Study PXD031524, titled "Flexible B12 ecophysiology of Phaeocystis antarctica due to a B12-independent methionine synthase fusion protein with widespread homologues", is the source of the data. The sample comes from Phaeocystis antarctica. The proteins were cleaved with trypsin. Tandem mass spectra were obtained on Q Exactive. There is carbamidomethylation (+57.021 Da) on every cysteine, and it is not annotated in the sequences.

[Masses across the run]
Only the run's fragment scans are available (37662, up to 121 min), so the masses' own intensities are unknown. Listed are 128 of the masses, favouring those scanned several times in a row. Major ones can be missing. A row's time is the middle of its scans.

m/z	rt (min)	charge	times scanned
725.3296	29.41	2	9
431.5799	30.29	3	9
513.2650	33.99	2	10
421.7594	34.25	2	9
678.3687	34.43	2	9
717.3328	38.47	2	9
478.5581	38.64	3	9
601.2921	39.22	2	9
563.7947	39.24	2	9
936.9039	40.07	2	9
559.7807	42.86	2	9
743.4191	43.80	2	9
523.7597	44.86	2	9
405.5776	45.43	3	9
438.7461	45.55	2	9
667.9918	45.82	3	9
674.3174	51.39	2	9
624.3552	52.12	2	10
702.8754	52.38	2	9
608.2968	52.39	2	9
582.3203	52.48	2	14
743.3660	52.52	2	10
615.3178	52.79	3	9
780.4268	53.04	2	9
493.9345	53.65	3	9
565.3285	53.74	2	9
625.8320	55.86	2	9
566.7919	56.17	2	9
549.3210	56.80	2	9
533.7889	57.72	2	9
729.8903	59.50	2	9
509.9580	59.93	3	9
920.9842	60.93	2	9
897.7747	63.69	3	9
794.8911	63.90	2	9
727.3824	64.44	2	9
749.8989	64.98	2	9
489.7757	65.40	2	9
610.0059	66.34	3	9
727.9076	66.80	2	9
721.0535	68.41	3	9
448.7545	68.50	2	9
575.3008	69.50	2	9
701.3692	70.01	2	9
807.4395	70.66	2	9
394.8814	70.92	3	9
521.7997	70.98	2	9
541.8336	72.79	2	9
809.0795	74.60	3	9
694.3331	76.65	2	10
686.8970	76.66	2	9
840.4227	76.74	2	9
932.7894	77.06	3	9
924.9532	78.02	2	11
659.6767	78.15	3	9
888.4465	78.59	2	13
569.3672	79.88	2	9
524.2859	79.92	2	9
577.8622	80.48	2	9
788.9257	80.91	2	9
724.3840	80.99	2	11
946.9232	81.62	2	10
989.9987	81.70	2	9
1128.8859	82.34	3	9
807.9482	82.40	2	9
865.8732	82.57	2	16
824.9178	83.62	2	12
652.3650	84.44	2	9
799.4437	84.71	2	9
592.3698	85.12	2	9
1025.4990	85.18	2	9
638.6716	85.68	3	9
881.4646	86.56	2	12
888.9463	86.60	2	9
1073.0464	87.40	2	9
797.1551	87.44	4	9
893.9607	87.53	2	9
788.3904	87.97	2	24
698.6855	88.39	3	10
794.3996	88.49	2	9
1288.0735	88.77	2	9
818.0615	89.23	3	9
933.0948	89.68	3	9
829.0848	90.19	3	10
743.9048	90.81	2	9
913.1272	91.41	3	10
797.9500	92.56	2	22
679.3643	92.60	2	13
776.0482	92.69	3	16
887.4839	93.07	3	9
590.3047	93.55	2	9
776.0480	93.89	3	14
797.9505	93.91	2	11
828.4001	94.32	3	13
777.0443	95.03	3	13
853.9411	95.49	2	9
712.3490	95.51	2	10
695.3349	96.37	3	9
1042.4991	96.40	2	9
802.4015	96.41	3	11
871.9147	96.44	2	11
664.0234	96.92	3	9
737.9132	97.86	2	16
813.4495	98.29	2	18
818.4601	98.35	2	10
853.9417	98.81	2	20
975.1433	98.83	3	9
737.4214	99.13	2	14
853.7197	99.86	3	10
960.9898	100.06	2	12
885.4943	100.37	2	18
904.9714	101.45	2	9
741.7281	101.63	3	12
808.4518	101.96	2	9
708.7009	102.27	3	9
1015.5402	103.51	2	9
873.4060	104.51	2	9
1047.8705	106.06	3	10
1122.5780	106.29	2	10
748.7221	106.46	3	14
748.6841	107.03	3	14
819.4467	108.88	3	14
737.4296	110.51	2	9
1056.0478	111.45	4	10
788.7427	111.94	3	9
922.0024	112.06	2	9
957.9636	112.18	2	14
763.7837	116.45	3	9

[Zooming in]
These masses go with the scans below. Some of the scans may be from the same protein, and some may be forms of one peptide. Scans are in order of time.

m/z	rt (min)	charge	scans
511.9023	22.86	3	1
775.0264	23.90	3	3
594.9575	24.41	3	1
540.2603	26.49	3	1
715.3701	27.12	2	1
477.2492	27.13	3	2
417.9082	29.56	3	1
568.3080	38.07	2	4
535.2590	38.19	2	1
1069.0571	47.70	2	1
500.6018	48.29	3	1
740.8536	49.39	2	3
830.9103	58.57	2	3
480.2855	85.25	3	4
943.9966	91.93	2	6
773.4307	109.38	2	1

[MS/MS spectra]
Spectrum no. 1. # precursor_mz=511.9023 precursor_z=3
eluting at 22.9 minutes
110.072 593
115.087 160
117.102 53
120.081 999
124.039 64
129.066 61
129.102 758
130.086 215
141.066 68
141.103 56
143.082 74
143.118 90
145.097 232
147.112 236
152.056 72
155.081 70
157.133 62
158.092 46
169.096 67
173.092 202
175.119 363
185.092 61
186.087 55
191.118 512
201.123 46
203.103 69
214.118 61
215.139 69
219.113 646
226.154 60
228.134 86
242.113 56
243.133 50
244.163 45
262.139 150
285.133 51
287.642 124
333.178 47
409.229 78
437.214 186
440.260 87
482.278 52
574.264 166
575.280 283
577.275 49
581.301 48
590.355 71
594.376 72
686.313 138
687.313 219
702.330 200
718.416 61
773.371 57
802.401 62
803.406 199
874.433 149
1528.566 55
Fragment ions: y1 = 175.119 | y3 = 437.214 | y3++ = 219.113 | y4 = 574.264 | y4++ = 287.642 | y6 = 702.330 | y7 = 773.371 | y1-NH3 = 158.092 | b2-NH3 = 169.096 | immonium H = 110.072 | immonium F = 120.081
Hits:
  KGTTEDEAGAHFDR: fairly high
Protein: Uncharacterized protein (PANT1444_LOCUS22063, A0A7S0I6G3)

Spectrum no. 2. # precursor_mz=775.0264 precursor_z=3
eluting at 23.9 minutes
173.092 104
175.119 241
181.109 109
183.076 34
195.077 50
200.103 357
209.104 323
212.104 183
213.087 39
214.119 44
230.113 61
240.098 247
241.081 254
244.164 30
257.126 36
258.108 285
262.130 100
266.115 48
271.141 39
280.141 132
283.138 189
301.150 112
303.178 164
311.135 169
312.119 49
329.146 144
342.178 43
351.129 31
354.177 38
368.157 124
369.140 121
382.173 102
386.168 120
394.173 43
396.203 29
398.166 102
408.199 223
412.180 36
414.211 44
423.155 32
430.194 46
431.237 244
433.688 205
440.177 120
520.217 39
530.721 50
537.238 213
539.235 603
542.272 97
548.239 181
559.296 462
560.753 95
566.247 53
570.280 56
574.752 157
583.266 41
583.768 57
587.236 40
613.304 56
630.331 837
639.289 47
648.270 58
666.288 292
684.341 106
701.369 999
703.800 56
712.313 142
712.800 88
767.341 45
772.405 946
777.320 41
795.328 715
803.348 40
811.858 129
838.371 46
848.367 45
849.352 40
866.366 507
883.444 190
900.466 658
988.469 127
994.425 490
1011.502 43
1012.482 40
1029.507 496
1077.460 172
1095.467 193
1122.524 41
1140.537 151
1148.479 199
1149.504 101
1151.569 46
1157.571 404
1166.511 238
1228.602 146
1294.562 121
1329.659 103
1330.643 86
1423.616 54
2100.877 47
Fragment ions: y1 = 175.119 | y2 = 303.178 | y3 = 431.237 | y4 = 559.296 | y5 = 630.331 | y6 = 701.369 | y7 = 772.405 | y8 = 900.466 | y9 = 1029.507 | y10 = 1157.571 | y11 = 1228.602 | y12 = 1329.659 | b2 = 209.104 | b3 = 280.141 | b4 = 408.199 | b5 = 537.238 | b6 = 666.288 | b7 = 795.328 | b7++ = 398.166 | b8 = 866.366 | b8++ = 433.688 | b9 = 994.425 | b10 = 1095.467 | b10++ = 548.239 | b11 = 1166.511 | b12 = 1294.562 | b13 = 1423.616 | b13++ = 712.313 | b15++ = 811.858 | y3-NH3 = 414.211 | y4-NH3 = 542.272 | y5-NH3 = 613.304 | y6-NH3 = 684.341 | y8-NH3 = 883.444 | y9-H2O = 1011.502 | y9-NH3 = 1012.482 | y10-NH3 = 1140.537 | y10-H2O++ = 570.280 | b3-H2O = 262.130 | b5-NH3 = 520.217 | b6-H2O = 648.270 | b7-H2O = 777.320 | b10-H2O = 1077.460 | b10-H2O++ = 539.235 | b11-H2O++ = 574.752 | b13-NH3++ = 703.800 | b14-H2O++ = 767.341 | b15-NH3++ = 803.348 | b16-H2O++ = 838.371 | a2 = 181.109 | int(TA) = 173.092 | int(AQ) = 200.103 | int(QT-H2O) = 212.104 | int(AAA) = 214.119 | int(QT) = 230.113 | int(QE-H2O) = 240.098 | int(QQ) = 257.126 | int(QE) = 258.108 | int(AAQ) = 271.141 | int(AQT) = 301.150 | int(AQE-H2O) = 311.135 | int(AQE) = 329.146 | int(QAAA) = 342.178 | int(QEQ-H2O) = 368.157 | int(QEQ) = 386.168 | int(EAQT) = 430.194
Hits:
  HAAQEEEAQTAQEQAAAQQQR: high
Protein: SAM domain-containing protein (PANT1444_LOCUS18438, A0A7S0NCY1)

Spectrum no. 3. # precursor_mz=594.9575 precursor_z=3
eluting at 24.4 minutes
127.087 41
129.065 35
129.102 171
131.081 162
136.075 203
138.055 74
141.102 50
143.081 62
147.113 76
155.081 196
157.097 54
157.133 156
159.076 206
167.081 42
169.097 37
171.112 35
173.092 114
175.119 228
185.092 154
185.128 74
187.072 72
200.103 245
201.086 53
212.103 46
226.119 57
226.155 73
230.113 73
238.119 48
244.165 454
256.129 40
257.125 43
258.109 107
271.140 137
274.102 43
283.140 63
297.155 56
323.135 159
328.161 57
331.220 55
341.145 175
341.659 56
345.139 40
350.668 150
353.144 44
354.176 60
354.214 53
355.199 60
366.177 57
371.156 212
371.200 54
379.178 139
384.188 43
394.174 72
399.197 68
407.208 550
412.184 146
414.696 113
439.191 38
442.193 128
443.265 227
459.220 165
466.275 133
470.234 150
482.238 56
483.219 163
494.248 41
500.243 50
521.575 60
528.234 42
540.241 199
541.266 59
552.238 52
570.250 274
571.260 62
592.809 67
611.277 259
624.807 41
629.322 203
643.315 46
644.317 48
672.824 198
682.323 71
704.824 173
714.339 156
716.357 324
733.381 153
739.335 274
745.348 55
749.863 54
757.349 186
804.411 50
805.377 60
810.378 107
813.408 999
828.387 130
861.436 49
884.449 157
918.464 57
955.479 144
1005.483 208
Fragment ions: y1 = 147.113 | y2 = 244.165 | y4 = 443.265 | y6 = 629.322 | y7 = 716.357 | y8 = 813.408 | y8++ = 407.208 | y9 = 884.449 | y10 = 955.479 | b2 = 187.072 | b3 = 258.109 | b10 = 757.349 | b11 = 828.387 | y1-H2O = 129.102 | y2-H2O = 226.155 | y3-H2O = 354.214 | y3-NH3 = 355.199 | y5-NH3 = 541.266 | b4-H2O = 341.145 | b5-H2O = 412.184 | b6-H2O = 483.219 | b7-H2O = 540.241 | b8-H2O = 611.277 | b9-H2O = 682.323 | b10-H2O = 739.335 | b11-H2O = 810.378 | a2 = 159.076 | a3 = 230.113 | int(GA) = 129.065 | int(AP-CO) = 141.102 | int(AA) = 143.081 | int(AT-H2O) = 155.081 | int(PS-CO) = 157.097 | int(PS-H2O) = 167.081 | int(AP) = 169.097 | int(AT) = 173.092 | int(PS) = 185.092 | int(AQ) = 200.103 | int(QP) = 226.119 | int(APS-H2O) = 238.119 | int(APS) = 256.129 | int(GAAG) = 257.125 | int(AAGA) = 271.140 | int(SAD) = 274.102 | int(AQP) = 297.155 | int(SADA) = 345.139 | int(PSAD) = 371.156 | int(PSADA) = 442.193 | int(PSADAQ) = 570.250
Hits:
  EGATAAGAAGAAAPSADAQPK: high
Protein: non-specific serine/threonine protein kinase (PANT1444_LOCUS16849, A0A7S0F5I5)

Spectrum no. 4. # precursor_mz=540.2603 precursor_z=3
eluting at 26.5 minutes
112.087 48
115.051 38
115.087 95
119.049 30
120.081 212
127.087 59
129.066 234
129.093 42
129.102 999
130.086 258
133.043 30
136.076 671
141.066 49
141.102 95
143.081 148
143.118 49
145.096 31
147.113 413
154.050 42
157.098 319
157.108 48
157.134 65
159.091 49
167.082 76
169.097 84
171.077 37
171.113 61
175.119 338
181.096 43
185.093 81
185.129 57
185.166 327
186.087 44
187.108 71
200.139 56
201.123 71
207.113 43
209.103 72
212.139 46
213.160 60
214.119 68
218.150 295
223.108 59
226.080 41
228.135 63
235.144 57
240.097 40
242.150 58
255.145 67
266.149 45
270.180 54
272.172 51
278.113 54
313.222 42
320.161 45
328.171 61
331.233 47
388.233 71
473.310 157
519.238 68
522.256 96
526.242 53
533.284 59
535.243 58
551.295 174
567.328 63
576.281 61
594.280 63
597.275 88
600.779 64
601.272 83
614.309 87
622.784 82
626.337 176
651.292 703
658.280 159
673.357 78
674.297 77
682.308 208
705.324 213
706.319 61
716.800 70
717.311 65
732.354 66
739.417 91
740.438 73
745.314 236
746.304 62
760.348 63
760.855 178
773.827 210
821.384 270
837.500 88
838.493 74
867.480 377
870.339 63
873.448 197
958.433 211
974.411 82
Fragment ions: y1 = 147.113 | y2 = 218.150 | y3 = 331.233 | y7 = 821.384 | y8 = 958.433 | y10++ = 600.779 | y11++ = 682.308 | y13++ = 760.348 | b2 = 157.098 | y1-NH3 = 130.086 | y2-H2O = 200.139 | y2-NH3 = 201.123 | y3-H2O = 313.222 | y9-NH3++ = 535.243 | a2 = 129.102 | int(GVY) = 320.161 | immonium C(cam) = 133.043 | immonium Y = 136.076
Hits:
  VGVYNQHSCDQLAK: high
Protein: ABC transporter domain-containing protein (PANT1444_LOCUS11030, A0A7S0ENA9)

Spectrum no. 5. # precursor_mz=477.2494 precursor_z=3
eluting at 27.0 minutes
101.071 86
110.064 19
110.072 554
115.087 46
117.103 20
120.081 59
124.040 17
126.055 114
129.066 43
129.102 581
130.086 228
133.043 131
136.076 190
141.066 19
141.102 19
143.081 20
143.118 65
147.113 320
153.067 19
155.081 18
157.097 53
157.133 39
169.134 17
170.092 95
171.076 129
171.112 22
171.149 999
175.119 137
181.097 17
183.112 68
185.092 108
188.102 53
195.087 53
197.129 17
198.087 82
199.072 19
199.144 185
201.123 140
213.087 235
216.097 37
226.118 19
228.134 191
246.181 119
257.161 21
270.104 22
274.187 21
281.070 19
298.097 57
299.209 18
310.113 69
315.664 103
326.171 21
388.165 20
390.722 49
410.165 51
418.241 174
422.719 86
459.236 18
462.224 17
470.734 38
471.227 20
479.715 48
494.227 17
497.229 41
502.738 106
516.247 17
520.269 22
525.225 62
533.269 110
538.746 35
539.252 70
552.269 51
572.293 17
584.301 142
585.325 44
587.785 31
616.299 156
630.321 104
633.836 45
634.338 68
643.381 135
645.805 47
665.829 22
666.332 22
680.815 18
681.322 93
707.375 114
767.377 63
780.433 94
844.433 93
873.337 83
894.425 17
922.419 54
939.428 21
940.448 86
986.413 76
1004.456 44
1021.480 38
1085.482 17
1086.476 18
Fragment ions: y1 = 147.113 | y2 = 246.181 | y7 = 707.375 | y8 = 844.433 | y8++ = 422.719 | y9 = 1004.456 | y9++ = 502.738 | y10++ = 552.269 | y11++ = 587.785 | y12++ = 616.299 | y13++ = 665.829 | b2 = 199.144 | y1-H2O = 129.102 | y1-NH3 = 130.086 | y7-CH4SO = 643.381 | y8-CH4SO = 780.433 | y8-CH4SO++ = 390.722 | y9-CH4SO++ = 470.734 | y9-NH3++ = 494.227 | y10-CH4SO++ = 520.269 | y12-CH4SO++ = 584.301 | y13-CH4SO++ = 633.836 | a2 = 171.149 | int(VGA) = 228.134 | int(GAVC) = 388.165 | immonium H = 110.072 | immonium C(cam) = 133.043 | y13-CH4SO++ isotope = 634.338 | y13++ isotope = 666.332
Hits:
  VVGAVCHGSM[Oxidation]GLVK: high
Protein: DJ-1/PfpI domain-containing protein (PANT1444_LOCUS17454, A0A7S0NBL2)

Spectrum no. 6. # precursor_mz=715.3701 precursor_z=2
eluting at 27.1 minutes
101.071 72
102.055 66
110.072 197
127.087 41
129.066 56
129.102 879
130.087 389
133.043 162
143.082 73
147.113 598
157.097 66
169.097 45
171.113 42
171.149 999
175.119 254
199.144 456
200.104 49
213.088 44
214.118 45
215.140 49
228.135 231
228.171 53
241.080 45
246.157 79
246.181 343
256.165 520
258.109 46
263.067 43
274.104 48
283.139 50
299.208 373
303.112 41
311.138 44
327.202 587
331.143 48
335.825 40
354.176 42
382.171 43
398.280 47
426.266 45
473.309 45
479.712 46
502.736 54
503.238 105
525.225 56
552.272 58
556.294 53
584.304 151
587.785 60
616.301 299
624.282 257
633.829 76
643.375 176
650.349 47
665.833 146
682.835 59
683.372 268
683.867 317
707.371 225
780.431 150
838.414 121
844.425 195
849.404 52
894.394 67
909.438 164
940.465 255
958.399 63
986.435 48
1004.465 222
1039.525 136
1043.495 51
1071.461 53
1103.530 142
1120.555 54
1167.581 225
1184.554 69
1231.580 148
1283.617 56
The same neutral mass as scan 5, at another charge and at about the same time. Recurring here: that scan's y7, y8, y9, y9++, y10++, y11++, y12++ and y13++.
Fragment ions: y1 = 147.113 | y2 = 246.181 | y6 = 650.349 | y7 = 707.371 | y8 = 844.425 | y9 = 1004.465 | y9++ = 502.736 | y10 = 1103.530 | y10++ = 552.272 | y11++ = 587.785 | y12 = 1231.580 | y12++ = 616.301 | y13++ = 665.833 | b2 = 199.144 | b3 = 256.165 | b4 = 327.202 | b5 = 426.266 | b11 = 1071.461 | b12 = 1184.554 | b13 = 1283.617 | y1-H2O = 129.102 | y1-NH3 = 130.087 | y7-CH4SO = 643.375 | y8-CH4SO = 780.431 | y9-CH4SO = 940.465 | y12-CH4SO++ = 584.304 | y13-CH4SO++ = 633.829 | b9-H2O = 849.404 | b12-CH4SO = 1120.555 | a2 = 171.149 | a3 = 228.171 | a4 = 299.208 | parent-CH4SO++ = 683.372 | int(GA-CO) = 101.071 | int(GA) = 129.066 | int(VG) = 157.097 | int(AV) = 171.113 | int(VGA) = 228.135 | int(AVC) = 331.143 | immonium H = 110.072 | immonium C(cam) = 133.043
Hits:
  VVGAVCHGSM[Oxidation]GLVK: high
Protein: DJ-1/PfpI domain-containing protein (PANT1444_LOCUS17454, A0A7S0NBL2)

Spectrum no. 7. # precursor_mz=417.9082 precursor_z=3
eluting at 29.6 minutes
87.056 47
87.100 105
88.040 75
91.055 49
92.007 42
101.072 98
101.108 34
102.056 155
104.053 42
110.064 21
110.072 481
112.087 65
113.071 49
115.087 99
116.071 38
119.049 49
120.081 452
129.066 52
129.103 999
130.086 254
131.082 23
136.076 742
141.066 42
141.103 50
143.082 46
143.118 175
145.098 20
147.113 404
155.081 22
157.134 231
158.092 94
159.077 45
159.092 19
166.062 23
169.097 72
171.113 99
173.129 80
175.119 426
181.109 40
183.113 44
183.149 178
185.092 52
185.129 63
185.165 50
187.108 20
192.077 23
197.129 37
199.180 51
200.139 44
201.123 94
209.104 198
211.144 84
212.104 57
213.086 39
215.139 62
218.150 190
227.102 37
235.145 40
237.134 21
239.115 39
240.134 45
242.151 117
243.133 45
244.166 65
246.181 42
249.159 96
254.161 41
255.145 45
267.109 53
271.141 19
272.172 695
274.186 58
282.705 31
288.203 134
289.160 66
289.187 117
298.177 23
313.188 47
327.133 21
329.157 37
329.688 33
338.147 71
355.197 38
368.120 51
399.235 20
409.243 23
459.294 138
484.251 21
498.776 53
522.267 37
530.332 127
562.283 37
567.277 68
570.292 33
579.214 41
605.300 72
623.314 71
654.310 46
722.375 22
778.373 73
Fragment ions: y1 = 147.113 | y2 = 218.150 | y3 = 289.187 | y3++ = 145.098 | y5 = 459.294 | y6 = 530.332 | y10++ = 498.776 | b2 = 185.129 | b5 = 522.267 | b6 = 623.314 | b7 = 722.375 | y1-H2O = 129.103 | y1-NH3 = 130.086 | y2-H2O = 200.139 | y2-NH3 = 201.123 | b6-H2O = 605.300 | a2 = 157.134 | int(AGI) = 242.151 | int(AGIA) = 313.188 | int(AHE) = 338.147 | immonium K = 101.108 | immonium E = 102.056 | immonium H = 110.072
Hits:
  ALAHETVAGIAAK: high
Protein: NADP-dependent oxidoreductase domain-containing protein (PANT1444_LOCUS8171, A0A7S0HID1)

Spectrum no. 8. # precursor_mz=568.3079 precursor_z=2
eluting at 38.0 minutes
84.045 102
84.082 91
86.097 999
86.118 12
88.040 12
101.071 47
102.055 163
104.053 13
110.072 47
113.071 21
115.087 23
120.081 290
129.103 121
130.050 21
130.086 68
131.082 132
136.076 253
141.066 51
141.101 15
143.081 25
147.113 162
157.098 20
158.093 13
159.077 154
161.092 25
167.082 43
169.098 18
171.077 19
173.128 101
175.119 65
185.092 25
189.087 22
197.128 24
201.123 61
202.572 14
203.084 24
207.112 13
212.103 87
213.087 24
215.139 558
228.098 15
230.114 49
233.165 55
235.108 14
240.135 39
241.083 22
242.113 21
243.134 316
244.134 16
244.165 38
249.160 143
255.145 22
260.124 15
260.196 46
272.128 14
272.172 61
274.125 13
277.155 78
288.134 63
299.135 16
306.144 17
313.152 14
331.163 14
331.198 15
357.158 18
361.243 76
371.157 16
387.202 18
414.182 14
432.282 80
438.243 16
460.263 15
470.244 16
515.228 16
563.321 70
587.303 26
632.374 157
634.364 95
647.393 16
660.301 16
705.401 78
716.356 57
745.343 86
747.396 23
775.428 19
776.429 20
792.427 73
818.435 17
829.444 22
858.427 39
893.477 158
Fragment ions: y1 = 147.113 | y2 = 260.196 | y3 = 361.243 | y4 = 432.282 | y5 = 563.321 | y6 = 634.364 | y7 = 705.401 | y8 = 792.427 | y9 = 893.477 | b2 = 243.134 | y1-H2O = 129.103 | y1-NH3 = 130.086 | a2 = 215.139 | int(AA-CO) = 115.087 | int(SA-CO) = 131.082 | int(SA-H2O) = 141.066 | int(AA) = 143.081 | int(SA) = 159.077 | int(TS-CO) = 161.092 | int(TS-H2O) = 171.077 | int(TS) = 189.087 | int(AM) = 203.084 | int(SAA-H2O) = 212.103 | int(SAA) = 230.114 | int(TSA-H2O) = 242.113 | int(TSA) = 260.124 | int(TSAA) = 331.163 | immonium E-H2O = 84.045 | immonium K-NH3 = 84.082 | immonium L/I = 86.097 | immonium E = 102.055 | immonium M = 104.053
Hits:
  LETSAAMATIK: high
Protein: DJ-1/PfpI domain-containing protein (PANT1444_LOCUS17454, A0A7S0NBL2)

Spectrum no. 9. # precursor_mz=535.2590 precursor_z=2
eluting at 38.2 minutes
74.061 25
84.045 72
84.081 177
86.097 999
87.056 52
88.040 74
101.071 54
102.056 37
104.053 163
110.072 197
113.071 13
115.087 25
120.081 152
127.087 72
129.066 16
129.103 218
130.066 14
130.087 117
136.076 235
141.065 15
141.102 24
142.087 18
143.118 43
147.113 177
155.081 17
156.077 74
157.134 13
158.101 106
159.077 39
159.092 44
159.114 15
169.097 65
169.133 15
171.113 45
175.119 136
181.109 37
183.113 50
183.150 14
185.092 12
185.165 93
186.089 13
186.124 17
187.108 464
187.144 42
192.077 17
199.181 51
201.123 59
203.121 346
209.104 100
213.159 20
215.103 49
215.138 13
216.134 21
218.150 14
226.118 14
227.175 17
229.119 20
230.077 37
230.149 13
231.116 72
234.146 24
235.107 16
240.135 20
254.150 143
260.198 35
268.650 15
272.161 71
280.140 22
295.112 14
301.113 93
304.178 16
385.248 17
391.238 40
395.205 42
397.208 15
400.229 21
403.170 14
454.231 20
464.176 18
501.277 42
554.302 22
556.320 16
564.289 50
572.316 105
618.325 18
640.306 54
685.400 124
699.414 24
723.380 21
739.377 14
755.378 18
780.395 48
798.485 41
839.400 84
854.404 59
Fragment ions: y1 = 147.113 | y2 = 234.146 | y3 = 397.208 | y4 = 454.231 | y5 = 640.306 | y7 = 839.400 | b2 = 231.116 | y1-H2O = 129.103 | y1-NH3 = 130.087 | y2-H2O = 216.134 | a2 = 203.121 | immonium Q-NH3 = 84.045 | immonium K-NH3 = 84.081 | immonium Q = 101.071 | immonium M = 104.053 | immonium Y = 136.076 | immonium W = 159.092
Hits:
  MVAQWGYSK: fairly high
Protein: Peptidase M41 domain-containing protein (PANT1444_LOCUS16441, A0A6T7TIZ0)
Another precursor seems to contribute: GTIIIATPQR/2 at m/z 535.32, with b2 = 159.077 | y1 = 175.119 | b3 = 272.161 | y3 = 400.229 | y4 = 501.277 | y5 = 572.316 | y6 = 685.400 | y7 = 798.485

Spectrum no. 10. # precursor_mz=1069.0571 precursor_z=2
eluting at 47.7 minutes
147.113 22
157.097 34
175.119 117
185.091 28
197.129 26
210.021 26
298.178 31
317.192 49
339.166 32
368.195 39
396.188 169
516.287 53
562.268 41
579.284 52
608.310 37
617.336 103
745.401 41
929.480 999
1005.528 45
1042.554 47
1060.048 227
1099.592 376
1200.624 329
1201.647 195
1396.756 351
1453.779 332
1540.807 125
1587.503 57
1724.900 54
Fragment ions: y1 = 175.119 | y3 = 317.192 | y6 = 516.287 | y7 = 617.336 | y9 = 745.401 | y11 = 929.480 | y12 = 1042.554 | y13 = 1099.592 | y14 = 1200.624 | y16 = 1396.756 | y17 = 1453.779 | y18 = 1540.807 | y20 = 1724.900 | b4-NH3 = 339.166 | b5-NH3 = 396.188 | b7-H2O = 579.284 | parent-H2O++ = 1060.048 | int(PS-CO) = 157.097 | int(PS) = 185.091 | int(PV) = 197.129 | int(PVT) = 298.178
Hits:
  QLGGGPSSGPVTGLPSGATGAAAAR: high
Protein: SAM domain-containing protein (PANT1444_LOCUS18438, A0A7S0NCY1)

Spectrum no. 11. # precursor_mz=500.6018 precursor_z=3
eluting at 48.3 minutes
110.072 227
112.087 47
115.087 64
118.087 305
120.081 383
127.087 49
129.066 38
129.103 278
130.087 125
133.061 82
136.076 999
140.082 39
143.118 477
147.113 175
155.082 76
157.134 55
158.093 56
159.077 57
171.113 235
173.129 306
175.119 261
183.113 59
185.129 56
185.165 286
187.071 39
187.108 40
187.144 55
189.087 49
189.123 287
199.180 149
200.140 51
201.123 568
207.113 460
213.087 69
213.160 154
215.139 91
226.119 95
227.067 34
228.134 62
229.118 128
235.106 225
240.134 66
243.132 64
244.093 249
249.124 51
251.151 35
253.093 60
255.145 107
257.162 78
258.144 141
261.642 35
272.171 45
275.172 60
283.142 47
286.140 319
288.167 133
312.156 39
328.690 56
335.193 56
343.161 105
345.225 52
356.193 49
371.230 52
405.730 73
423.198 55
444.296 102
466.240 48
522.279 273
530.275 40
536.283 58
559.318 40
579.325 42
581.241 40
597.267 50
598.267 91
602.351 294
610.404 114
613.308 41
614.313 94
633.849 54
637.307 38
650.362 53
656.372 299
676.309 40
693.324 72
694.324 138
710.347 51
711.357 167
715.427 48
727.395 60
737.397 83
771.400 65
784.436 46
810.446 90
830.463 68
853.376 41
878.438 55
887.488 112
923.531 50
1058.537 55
Fragment ions: y1 = 147.113 | y2 = 275.172 | y7 = 810.446 | y7++ = 405.730 | y8 = 923.531 | b2 = 235.106 | b11++ = 613.308 | y1-H2O = 129.103 | y1-NH3 = 130.087 | y2-H2O = 257.162 | y2-NH3 = 258.144 | y3-NH3 = 371.230 | y6-NH3 = 656.372 | y6-NH3++ = 328.690 | a2 = 207.113 | int(DQV) = 343.161 | int(HDVA) = 423.198 | immonium H = 110.072 | immonium Y = 136.076
Hits:
  AYDQVIHDVAIQK: fairly high
Protein: 1-deoxy-D-xylulose-5-phosphate synthase (PANT1444_LOCUS1843, A0A7S0HD10)
Another precursor seems to contribute: LGDLPGLTSK/2 at m/z 500.79, with b2 = 171.113 | b3 = 286.140 | y3 = 335.193 | y6 = 602.351 | y8 = 830.463 | y9 = 887.488

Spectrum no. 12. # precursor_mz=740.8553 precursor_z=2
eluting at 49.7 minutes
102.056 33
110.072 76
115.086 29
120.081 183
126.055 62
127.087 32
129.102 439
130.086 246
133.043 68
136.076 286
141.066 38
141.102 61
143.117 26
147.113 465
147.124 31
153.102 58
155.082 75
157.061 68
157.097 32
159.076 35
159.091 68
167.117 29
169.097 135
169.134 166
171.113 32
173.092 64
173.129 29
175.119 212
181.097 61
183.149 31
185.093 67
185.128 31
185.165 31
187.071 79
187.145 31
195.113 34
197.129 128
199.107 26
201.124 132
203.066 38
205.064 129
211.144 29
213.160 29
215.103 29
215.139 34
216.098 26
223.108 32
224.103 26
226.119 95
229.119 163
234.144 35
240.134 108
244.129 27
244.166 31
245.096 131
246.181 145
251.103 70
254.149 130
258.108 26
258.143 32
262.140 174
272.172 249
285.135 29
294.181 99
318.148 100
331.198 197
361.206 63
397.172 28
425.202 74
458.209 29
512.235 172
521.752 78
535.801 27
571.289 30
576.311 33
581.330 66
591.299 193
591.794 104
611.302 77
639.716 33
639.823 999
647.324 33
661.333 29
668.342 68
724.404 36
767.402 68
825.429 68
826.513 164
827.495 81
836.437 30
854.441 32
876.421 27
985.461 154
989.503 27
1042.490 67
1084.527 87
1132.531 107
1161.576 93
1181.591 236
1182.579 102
Fragment ions: y1 = 147.113 | y2 = 262.140 | y3 = 425.202 | y4 = 512.235 | y5 = 611.302 | y7 = 825.429 | y8 = 985.461 | y9 = 1084.527 | y10 = 1181.591 | y10++ = 591.299 | y11++ = 639.823 | b2 = 203.066 | b4 = 397.172 | y1-H2O = 129.102 | y1-NH3 = 130.086 | y2-H2O = 244.129 | int(PPV) = 294.181 | int(PVCT) = 458.209 | int(PVCTI) = 571.289 | int(PPVCTI) = 668.342 | immonium C(cam) = 133.043 | immonium Y = 136.076
Hits:
  SDPPVCTIVSYDK: high
Protein: Translation initiation factor IF-3 (PANT1444_LOCUS15482, A0A7S0F4E2)

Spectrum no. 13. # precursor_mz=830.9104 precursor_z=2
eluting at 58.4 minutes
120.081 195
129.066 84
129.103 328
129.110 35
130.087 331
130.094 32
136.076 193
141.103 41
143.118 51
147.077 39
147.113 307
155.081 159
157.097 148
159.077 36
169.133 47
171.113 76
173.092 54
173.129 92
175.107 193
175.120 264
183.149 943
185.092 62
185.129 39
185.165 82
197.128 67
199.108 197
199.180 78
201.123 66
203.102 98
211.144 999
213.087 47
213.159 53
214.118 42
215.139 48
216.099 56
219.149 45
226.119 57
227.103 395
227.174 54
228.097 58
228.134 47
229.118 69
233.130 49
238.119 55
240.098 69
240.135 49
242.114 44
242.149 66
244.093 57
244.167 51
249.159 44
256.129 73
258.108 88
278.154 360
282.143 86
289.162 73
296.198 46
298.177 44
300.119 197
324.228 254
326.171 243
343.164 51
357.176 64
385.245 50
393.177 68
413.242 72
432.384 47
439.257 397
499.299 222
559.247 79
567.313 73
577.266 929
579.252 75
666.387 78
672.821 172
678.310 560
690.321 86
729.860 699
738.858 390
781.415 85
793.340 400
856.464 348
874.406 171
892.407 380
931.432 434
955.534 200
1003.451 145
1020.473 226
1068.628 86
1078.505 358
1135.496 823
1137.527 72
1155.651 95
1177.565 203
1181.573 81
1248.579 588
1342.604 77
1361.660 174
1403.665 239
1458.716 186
Fragment ions: y1 = 147.113 | y2 = 278.154 | y3 = 393.177 | y5 = 577.266 | y6 = 678.310 | y7 = 793.340 | y8 = 892.407 | y9 = 1020.473 | y10 = 1135.496 | y11 = 1248.579 | y12 = 1361.660 | y13 = 1458.716 | y13++ = 729.860 | b2 = 203.102 | b4 = 413.242 | y1-H2O = 129.103 | y1-NH3 = 130.087 | y5-H2O = 559.247 | y8-H2O = 874.406 | y9-NH3 = 1003.451 | y12-NH3++ = 672.821 | b2-H2O = 185.092 | b3-H2O = 282.143 | a2 = 175.107 | a4 = 385.245 | int(TP-CO) = 171.113 | int(PL-CO) = 183.149 | int(TP) = 199.108 | int(LL-CO) = 199.180 | int(LD-CO) = 201.123 | int(PL) = 211.144 | int(DQ-CO) = 216.099 | int(LL) = 227.174 | int(QV) = 228.134 | int(LD) = 229.118 | int(DQ) = 244.093 | int(PSD) = 300.119 | int(PLL) = 324.228 | int(DQV) = 343.164 | int(LDQ) = 357.176 | int(PLLD) = 439.257 | int(PLLDQ) = 567.313 | int(PLLDQV) = 666.387
Hits:
  TTPLLDQVDTPSDMK: high
Protein: 1-deoxy-D-xylulose-5-phosphate synthase (PANT1444_LOCUS1843, A0A7S0HD10)

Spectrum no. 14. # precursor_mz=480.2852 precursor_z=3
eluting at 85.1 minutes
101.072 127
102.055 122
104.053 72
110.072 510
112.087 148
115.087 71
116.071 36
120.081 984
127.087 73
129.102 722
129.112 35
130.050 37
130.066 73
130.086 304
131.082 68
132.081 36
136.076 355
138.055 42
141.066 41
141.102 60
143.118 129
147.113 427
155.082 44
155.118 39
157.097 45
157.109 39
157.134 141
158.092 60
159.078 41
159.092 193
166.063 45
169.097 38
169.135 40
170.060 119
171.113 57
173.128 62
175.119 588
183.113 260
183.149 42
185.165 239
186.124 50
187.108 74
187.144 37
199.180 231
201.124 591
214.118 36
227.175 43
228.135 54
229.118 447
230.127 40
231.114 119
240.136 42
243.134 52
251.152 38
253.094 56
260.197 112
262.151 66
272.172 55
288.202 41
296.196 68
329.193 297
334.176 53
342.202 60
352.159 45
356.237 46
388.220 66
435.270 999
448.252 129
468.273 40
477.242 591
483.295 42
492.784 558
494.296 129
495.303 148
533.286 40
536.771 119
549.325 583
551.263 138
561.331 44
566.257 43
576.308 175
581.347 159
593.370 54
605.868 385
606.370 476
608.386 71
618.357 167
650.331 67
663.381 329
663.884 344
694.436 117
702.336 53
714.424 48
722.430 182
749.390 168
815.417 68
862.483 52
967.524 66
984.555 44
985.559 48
Fragment ions: y1 = 175.119 | y3 = 329.193 | y6++ = 356.237 | y8++ = 435.270 | y9 = 984.555 | y9++ = 492.784 | y10++ = 549.325 | y11++ = 605.868 | y12++ = 663.381 | b2 = 229.118 | b3 = 342.202 | y1-H2O = 157.109 | y1-NH3 = 158.092 | y4-NH3 = 468.273 | y5-NH3 = 581.347 | y6-NH3 = 694.436 | y9-NH3 = 967.524 | a2 = 201.124 | immonium R-NH3 = 112.087 | immonium R = 129.112 | y11++ isotope = 606.370 | y12++ isotope = 663.884 | y9 isotope = 985.559
Hits:
  LDILDSALLRPGR: high
Protein: AAA ATPase AAA+ lid domain-containing protein (PANT1444_LOCUS8049, A0A7S0HIR7)

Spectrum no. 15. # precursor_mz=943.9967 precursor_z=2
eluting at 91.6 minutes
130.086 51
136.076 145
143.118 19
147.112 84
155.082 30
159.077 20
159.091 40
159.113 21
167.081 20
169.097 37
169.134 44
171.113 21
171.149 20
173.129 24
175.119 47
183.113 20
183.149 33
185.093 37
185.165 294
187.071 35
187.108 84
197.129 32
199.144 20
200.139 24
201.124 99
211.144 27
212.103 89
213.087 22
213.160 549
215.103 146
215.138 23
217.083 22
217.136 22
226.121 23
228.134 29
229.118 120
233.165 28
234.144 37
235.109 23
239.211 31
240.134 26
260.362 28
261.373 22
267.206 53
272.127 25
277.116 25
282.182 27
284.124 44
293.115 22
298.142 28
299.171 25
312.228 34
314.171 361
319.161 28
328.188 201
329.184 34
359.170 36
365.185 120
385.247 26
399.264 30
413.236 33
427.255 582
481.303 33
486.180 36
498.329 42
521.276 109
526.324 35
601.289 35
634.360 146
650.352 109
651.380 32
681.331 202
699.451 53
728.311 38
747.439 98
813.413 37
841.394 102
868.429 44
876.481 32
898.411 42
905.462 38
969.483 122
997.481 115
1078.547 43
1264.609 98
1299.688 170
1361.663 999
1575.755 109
Fragment ions: y1 = 147.112 | y2 = 234.144 | y3 = 365.185 | y5 = 521.276 | y6 = 634.360 | y7 = 747.439 | y8 = 876.481 | y10 = 1078.547 | y12 = 1264.609 | y13 = 1361.663 | y13++ = 681.331 | y15 = 1575.755 | b2 = 213.160 | b3 = 312.228 | b4 = 427.255 | b5 = 526.324 | y1-NH3 = 130.086 | a2 = 185.165 | a5 = 498.329 | int(LG-CO) = 143.118 | int(PG) = 155.082 | int(GE-CO) = 159.077 | int(VP-CO) = 169.134 | int(LG) = 171.113 | int(GE) = 187.071 | int(VD-CO) = 187.108 | int(VP) = 197.129 | int(VD) = 215.103 | int(ES) = 217.083 | int(PGE) = 284.124 | int(VDV) = 314.171 | int(LVD) = 328.188 | int(ELLG) = 413.236 | int(PGESD) = 486.180
Hits:
  VLVDVPGESDELLGVMSK: high
Protein: Translation initiation factor IF-3 (PANT1444_LOCUS15482, A0A7S0F4E2)

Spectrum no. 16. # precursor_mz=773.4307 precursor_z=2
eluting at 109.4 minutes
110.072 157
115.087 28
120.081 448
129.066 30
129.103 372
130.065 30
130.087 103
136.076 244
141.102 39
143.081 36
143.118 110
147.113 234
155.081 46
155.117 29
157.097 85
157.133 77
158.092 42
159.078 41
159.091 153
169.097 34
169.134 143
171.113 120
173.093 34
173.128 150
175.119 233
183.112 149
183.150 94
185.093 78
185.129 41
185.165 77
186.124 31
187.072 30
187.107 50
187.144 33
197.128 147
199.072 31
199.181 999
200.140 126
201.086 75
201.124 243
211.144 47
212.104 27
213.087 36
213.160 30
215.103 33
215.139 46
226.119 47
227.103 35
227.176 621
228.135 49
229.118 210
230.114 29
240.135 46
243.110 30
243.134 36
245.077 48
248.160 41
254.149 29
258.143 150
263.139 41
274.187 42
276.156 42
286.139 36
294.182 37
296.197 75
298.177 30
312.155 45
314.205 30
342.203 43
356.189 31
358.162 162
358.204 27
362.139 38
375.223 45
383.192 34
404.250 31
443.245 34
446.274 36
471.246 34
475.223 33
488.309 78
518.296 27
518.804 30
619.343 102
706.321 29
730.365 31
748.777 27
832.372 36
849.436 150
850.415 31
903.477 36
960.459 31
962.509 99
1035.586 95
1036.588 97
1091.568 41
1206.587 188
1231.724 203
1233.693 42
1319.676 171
Fragment ions: y1 = 147.113 | y2 = 276.156 | y3 = 375.223 | y4 = 488.309 | y5 = 619.343 | y7 = 849.436 | y8 = 962.509 | y9 = 1091.568 | y10 = 1206.587 | y11 = 1319.676 | b2 = 227.176 | y1-H2O = 129.103 | y1-NH3 = 130.087 | y2-H2O = 258.143 | y3-NH3 = 358.204 | a2 = 199.181 | int(LLD) = 342.203 | int(LDE) = 358.162 | int(TEM) = 362.139 | int(LLDE) = 471.246 | int(LTEM) = 475.223
Hits:
  ILLDELTEMLVEK: high
Protein: Peptidase M41 domain-containing protein (PANT1444_LOCUS16441, A0A6T7TIZ0)

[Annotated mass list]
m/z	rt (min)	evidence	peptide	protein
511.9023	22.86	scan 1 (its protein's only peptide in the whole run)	KGTTEDEAGAHFDR	Uncharacterized protein (A0A7S0I6G3) (rests on one peptide)
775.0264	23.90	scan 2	HAAQEEEAQTAQEQAAAQQQR	SAM domain-containing protein (A0A7S0NCY1)
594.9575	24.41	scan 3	EGATAAGAAGAAAPSADAQPK	non-specific serine/threonine protein kinase (A0A7S0F5I5)
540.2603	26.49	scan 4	VGVYNQHSCDQLAK	ABC transporter domain-containing protein (A0A7S0ENA9)
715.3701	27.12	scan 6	VVGAVCHGSM[Oxidation]GLVK	DJ-1/PfpI domain-containing protein (A0A7S0NBL2)
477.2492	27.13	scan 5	VVGAVCHGSM[Oxidation]GLVK	DJ-1/PfpI domain-containing protein (A0A7S0NBL2)
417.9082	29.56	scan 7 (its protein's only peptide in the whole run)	ALAHETVAGIAAK	NADP-dependent oxidoreductase domain-containing protein (A0A7S0HID1) (rests on one peptide)
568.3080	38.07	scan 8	LETSAAMATIK	DJ-1/PfpI domain-containing protein (A0A7S0NBL2)
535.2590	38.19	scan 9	MVAQWGYSK	Peptidase M41 domain-containing protein (A0A6T7TIZ0)
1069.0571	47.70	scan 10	QLGGGPSSGPVTGLPSGATGAAAAR	SAM domain-containing protein (A0A7S0NCY1)
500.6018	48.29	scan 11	AYDQVIHDVAIQK	1-deoxy-D-xylulose-5-phosphate synthase (A0A7S0HD10)
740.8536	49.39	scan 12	SDPPVCTIVSYDK	Translation initiation factor IF-3 (A0A7S0F4E2)
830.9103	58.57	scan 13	TTPLLDQVDTPSDMK	1-deoxy-D-xylulose-5-phosphate synthase (A0A7S0HD10)
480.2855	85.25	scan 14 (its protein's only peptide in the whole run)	LDILDSALLRPGR	AAA ATPase AAA+ lid domain-containing protein (A0A7S0HIR7) (rests on one peptide)
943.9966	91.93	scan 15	VLVDVPGESDELLGVMSK	Translation initiation factor IF-3 (A0A7S0F4E2)
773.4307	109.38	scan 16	ILLDELTEMLVEK	Peptidase M41 domain-containing protein (A0A6T7TIZ0)

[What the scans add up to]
- Scans 2 and 10: 2 peptides of SAM domain-containing protein (PANT1444_LOCUS18438, A0A7S0NCY1). These scans cover residues 260-305 of its 338 residues.
- Scans 5, 6 and 8: 2 peptides of DJ-1/PfpI domain-containing protein (PANT1444_LOCUS17454, A0A7S0NBL2). These scans cover residues 98-108 and 145-158 of its 241 residues.
- Scans 9 and 16: 2 peptides of Peptidase M41 domain-containing protein (PANT1444_LOCUS16441, A0A6T7TIZ0). These scans cover residues 72-80 and 134-146 of its 179 residues.
- Scans 11 and 13: 2 peptides of 1-deoxy-D-xylulose-5-phosphate synthase (PANT1444_LOCUS1843, A0A7S0HD10). These scans cover residues 50-64 and 457-469 of its 727 residues.
- Scans 12 and 15: 2 peptides of Translation initiation factor IF-3 (PANT1444_LOCUS15482, A0A7S0F4E2). These scans cover residues 90-107 and 128-140 of its 259 residues.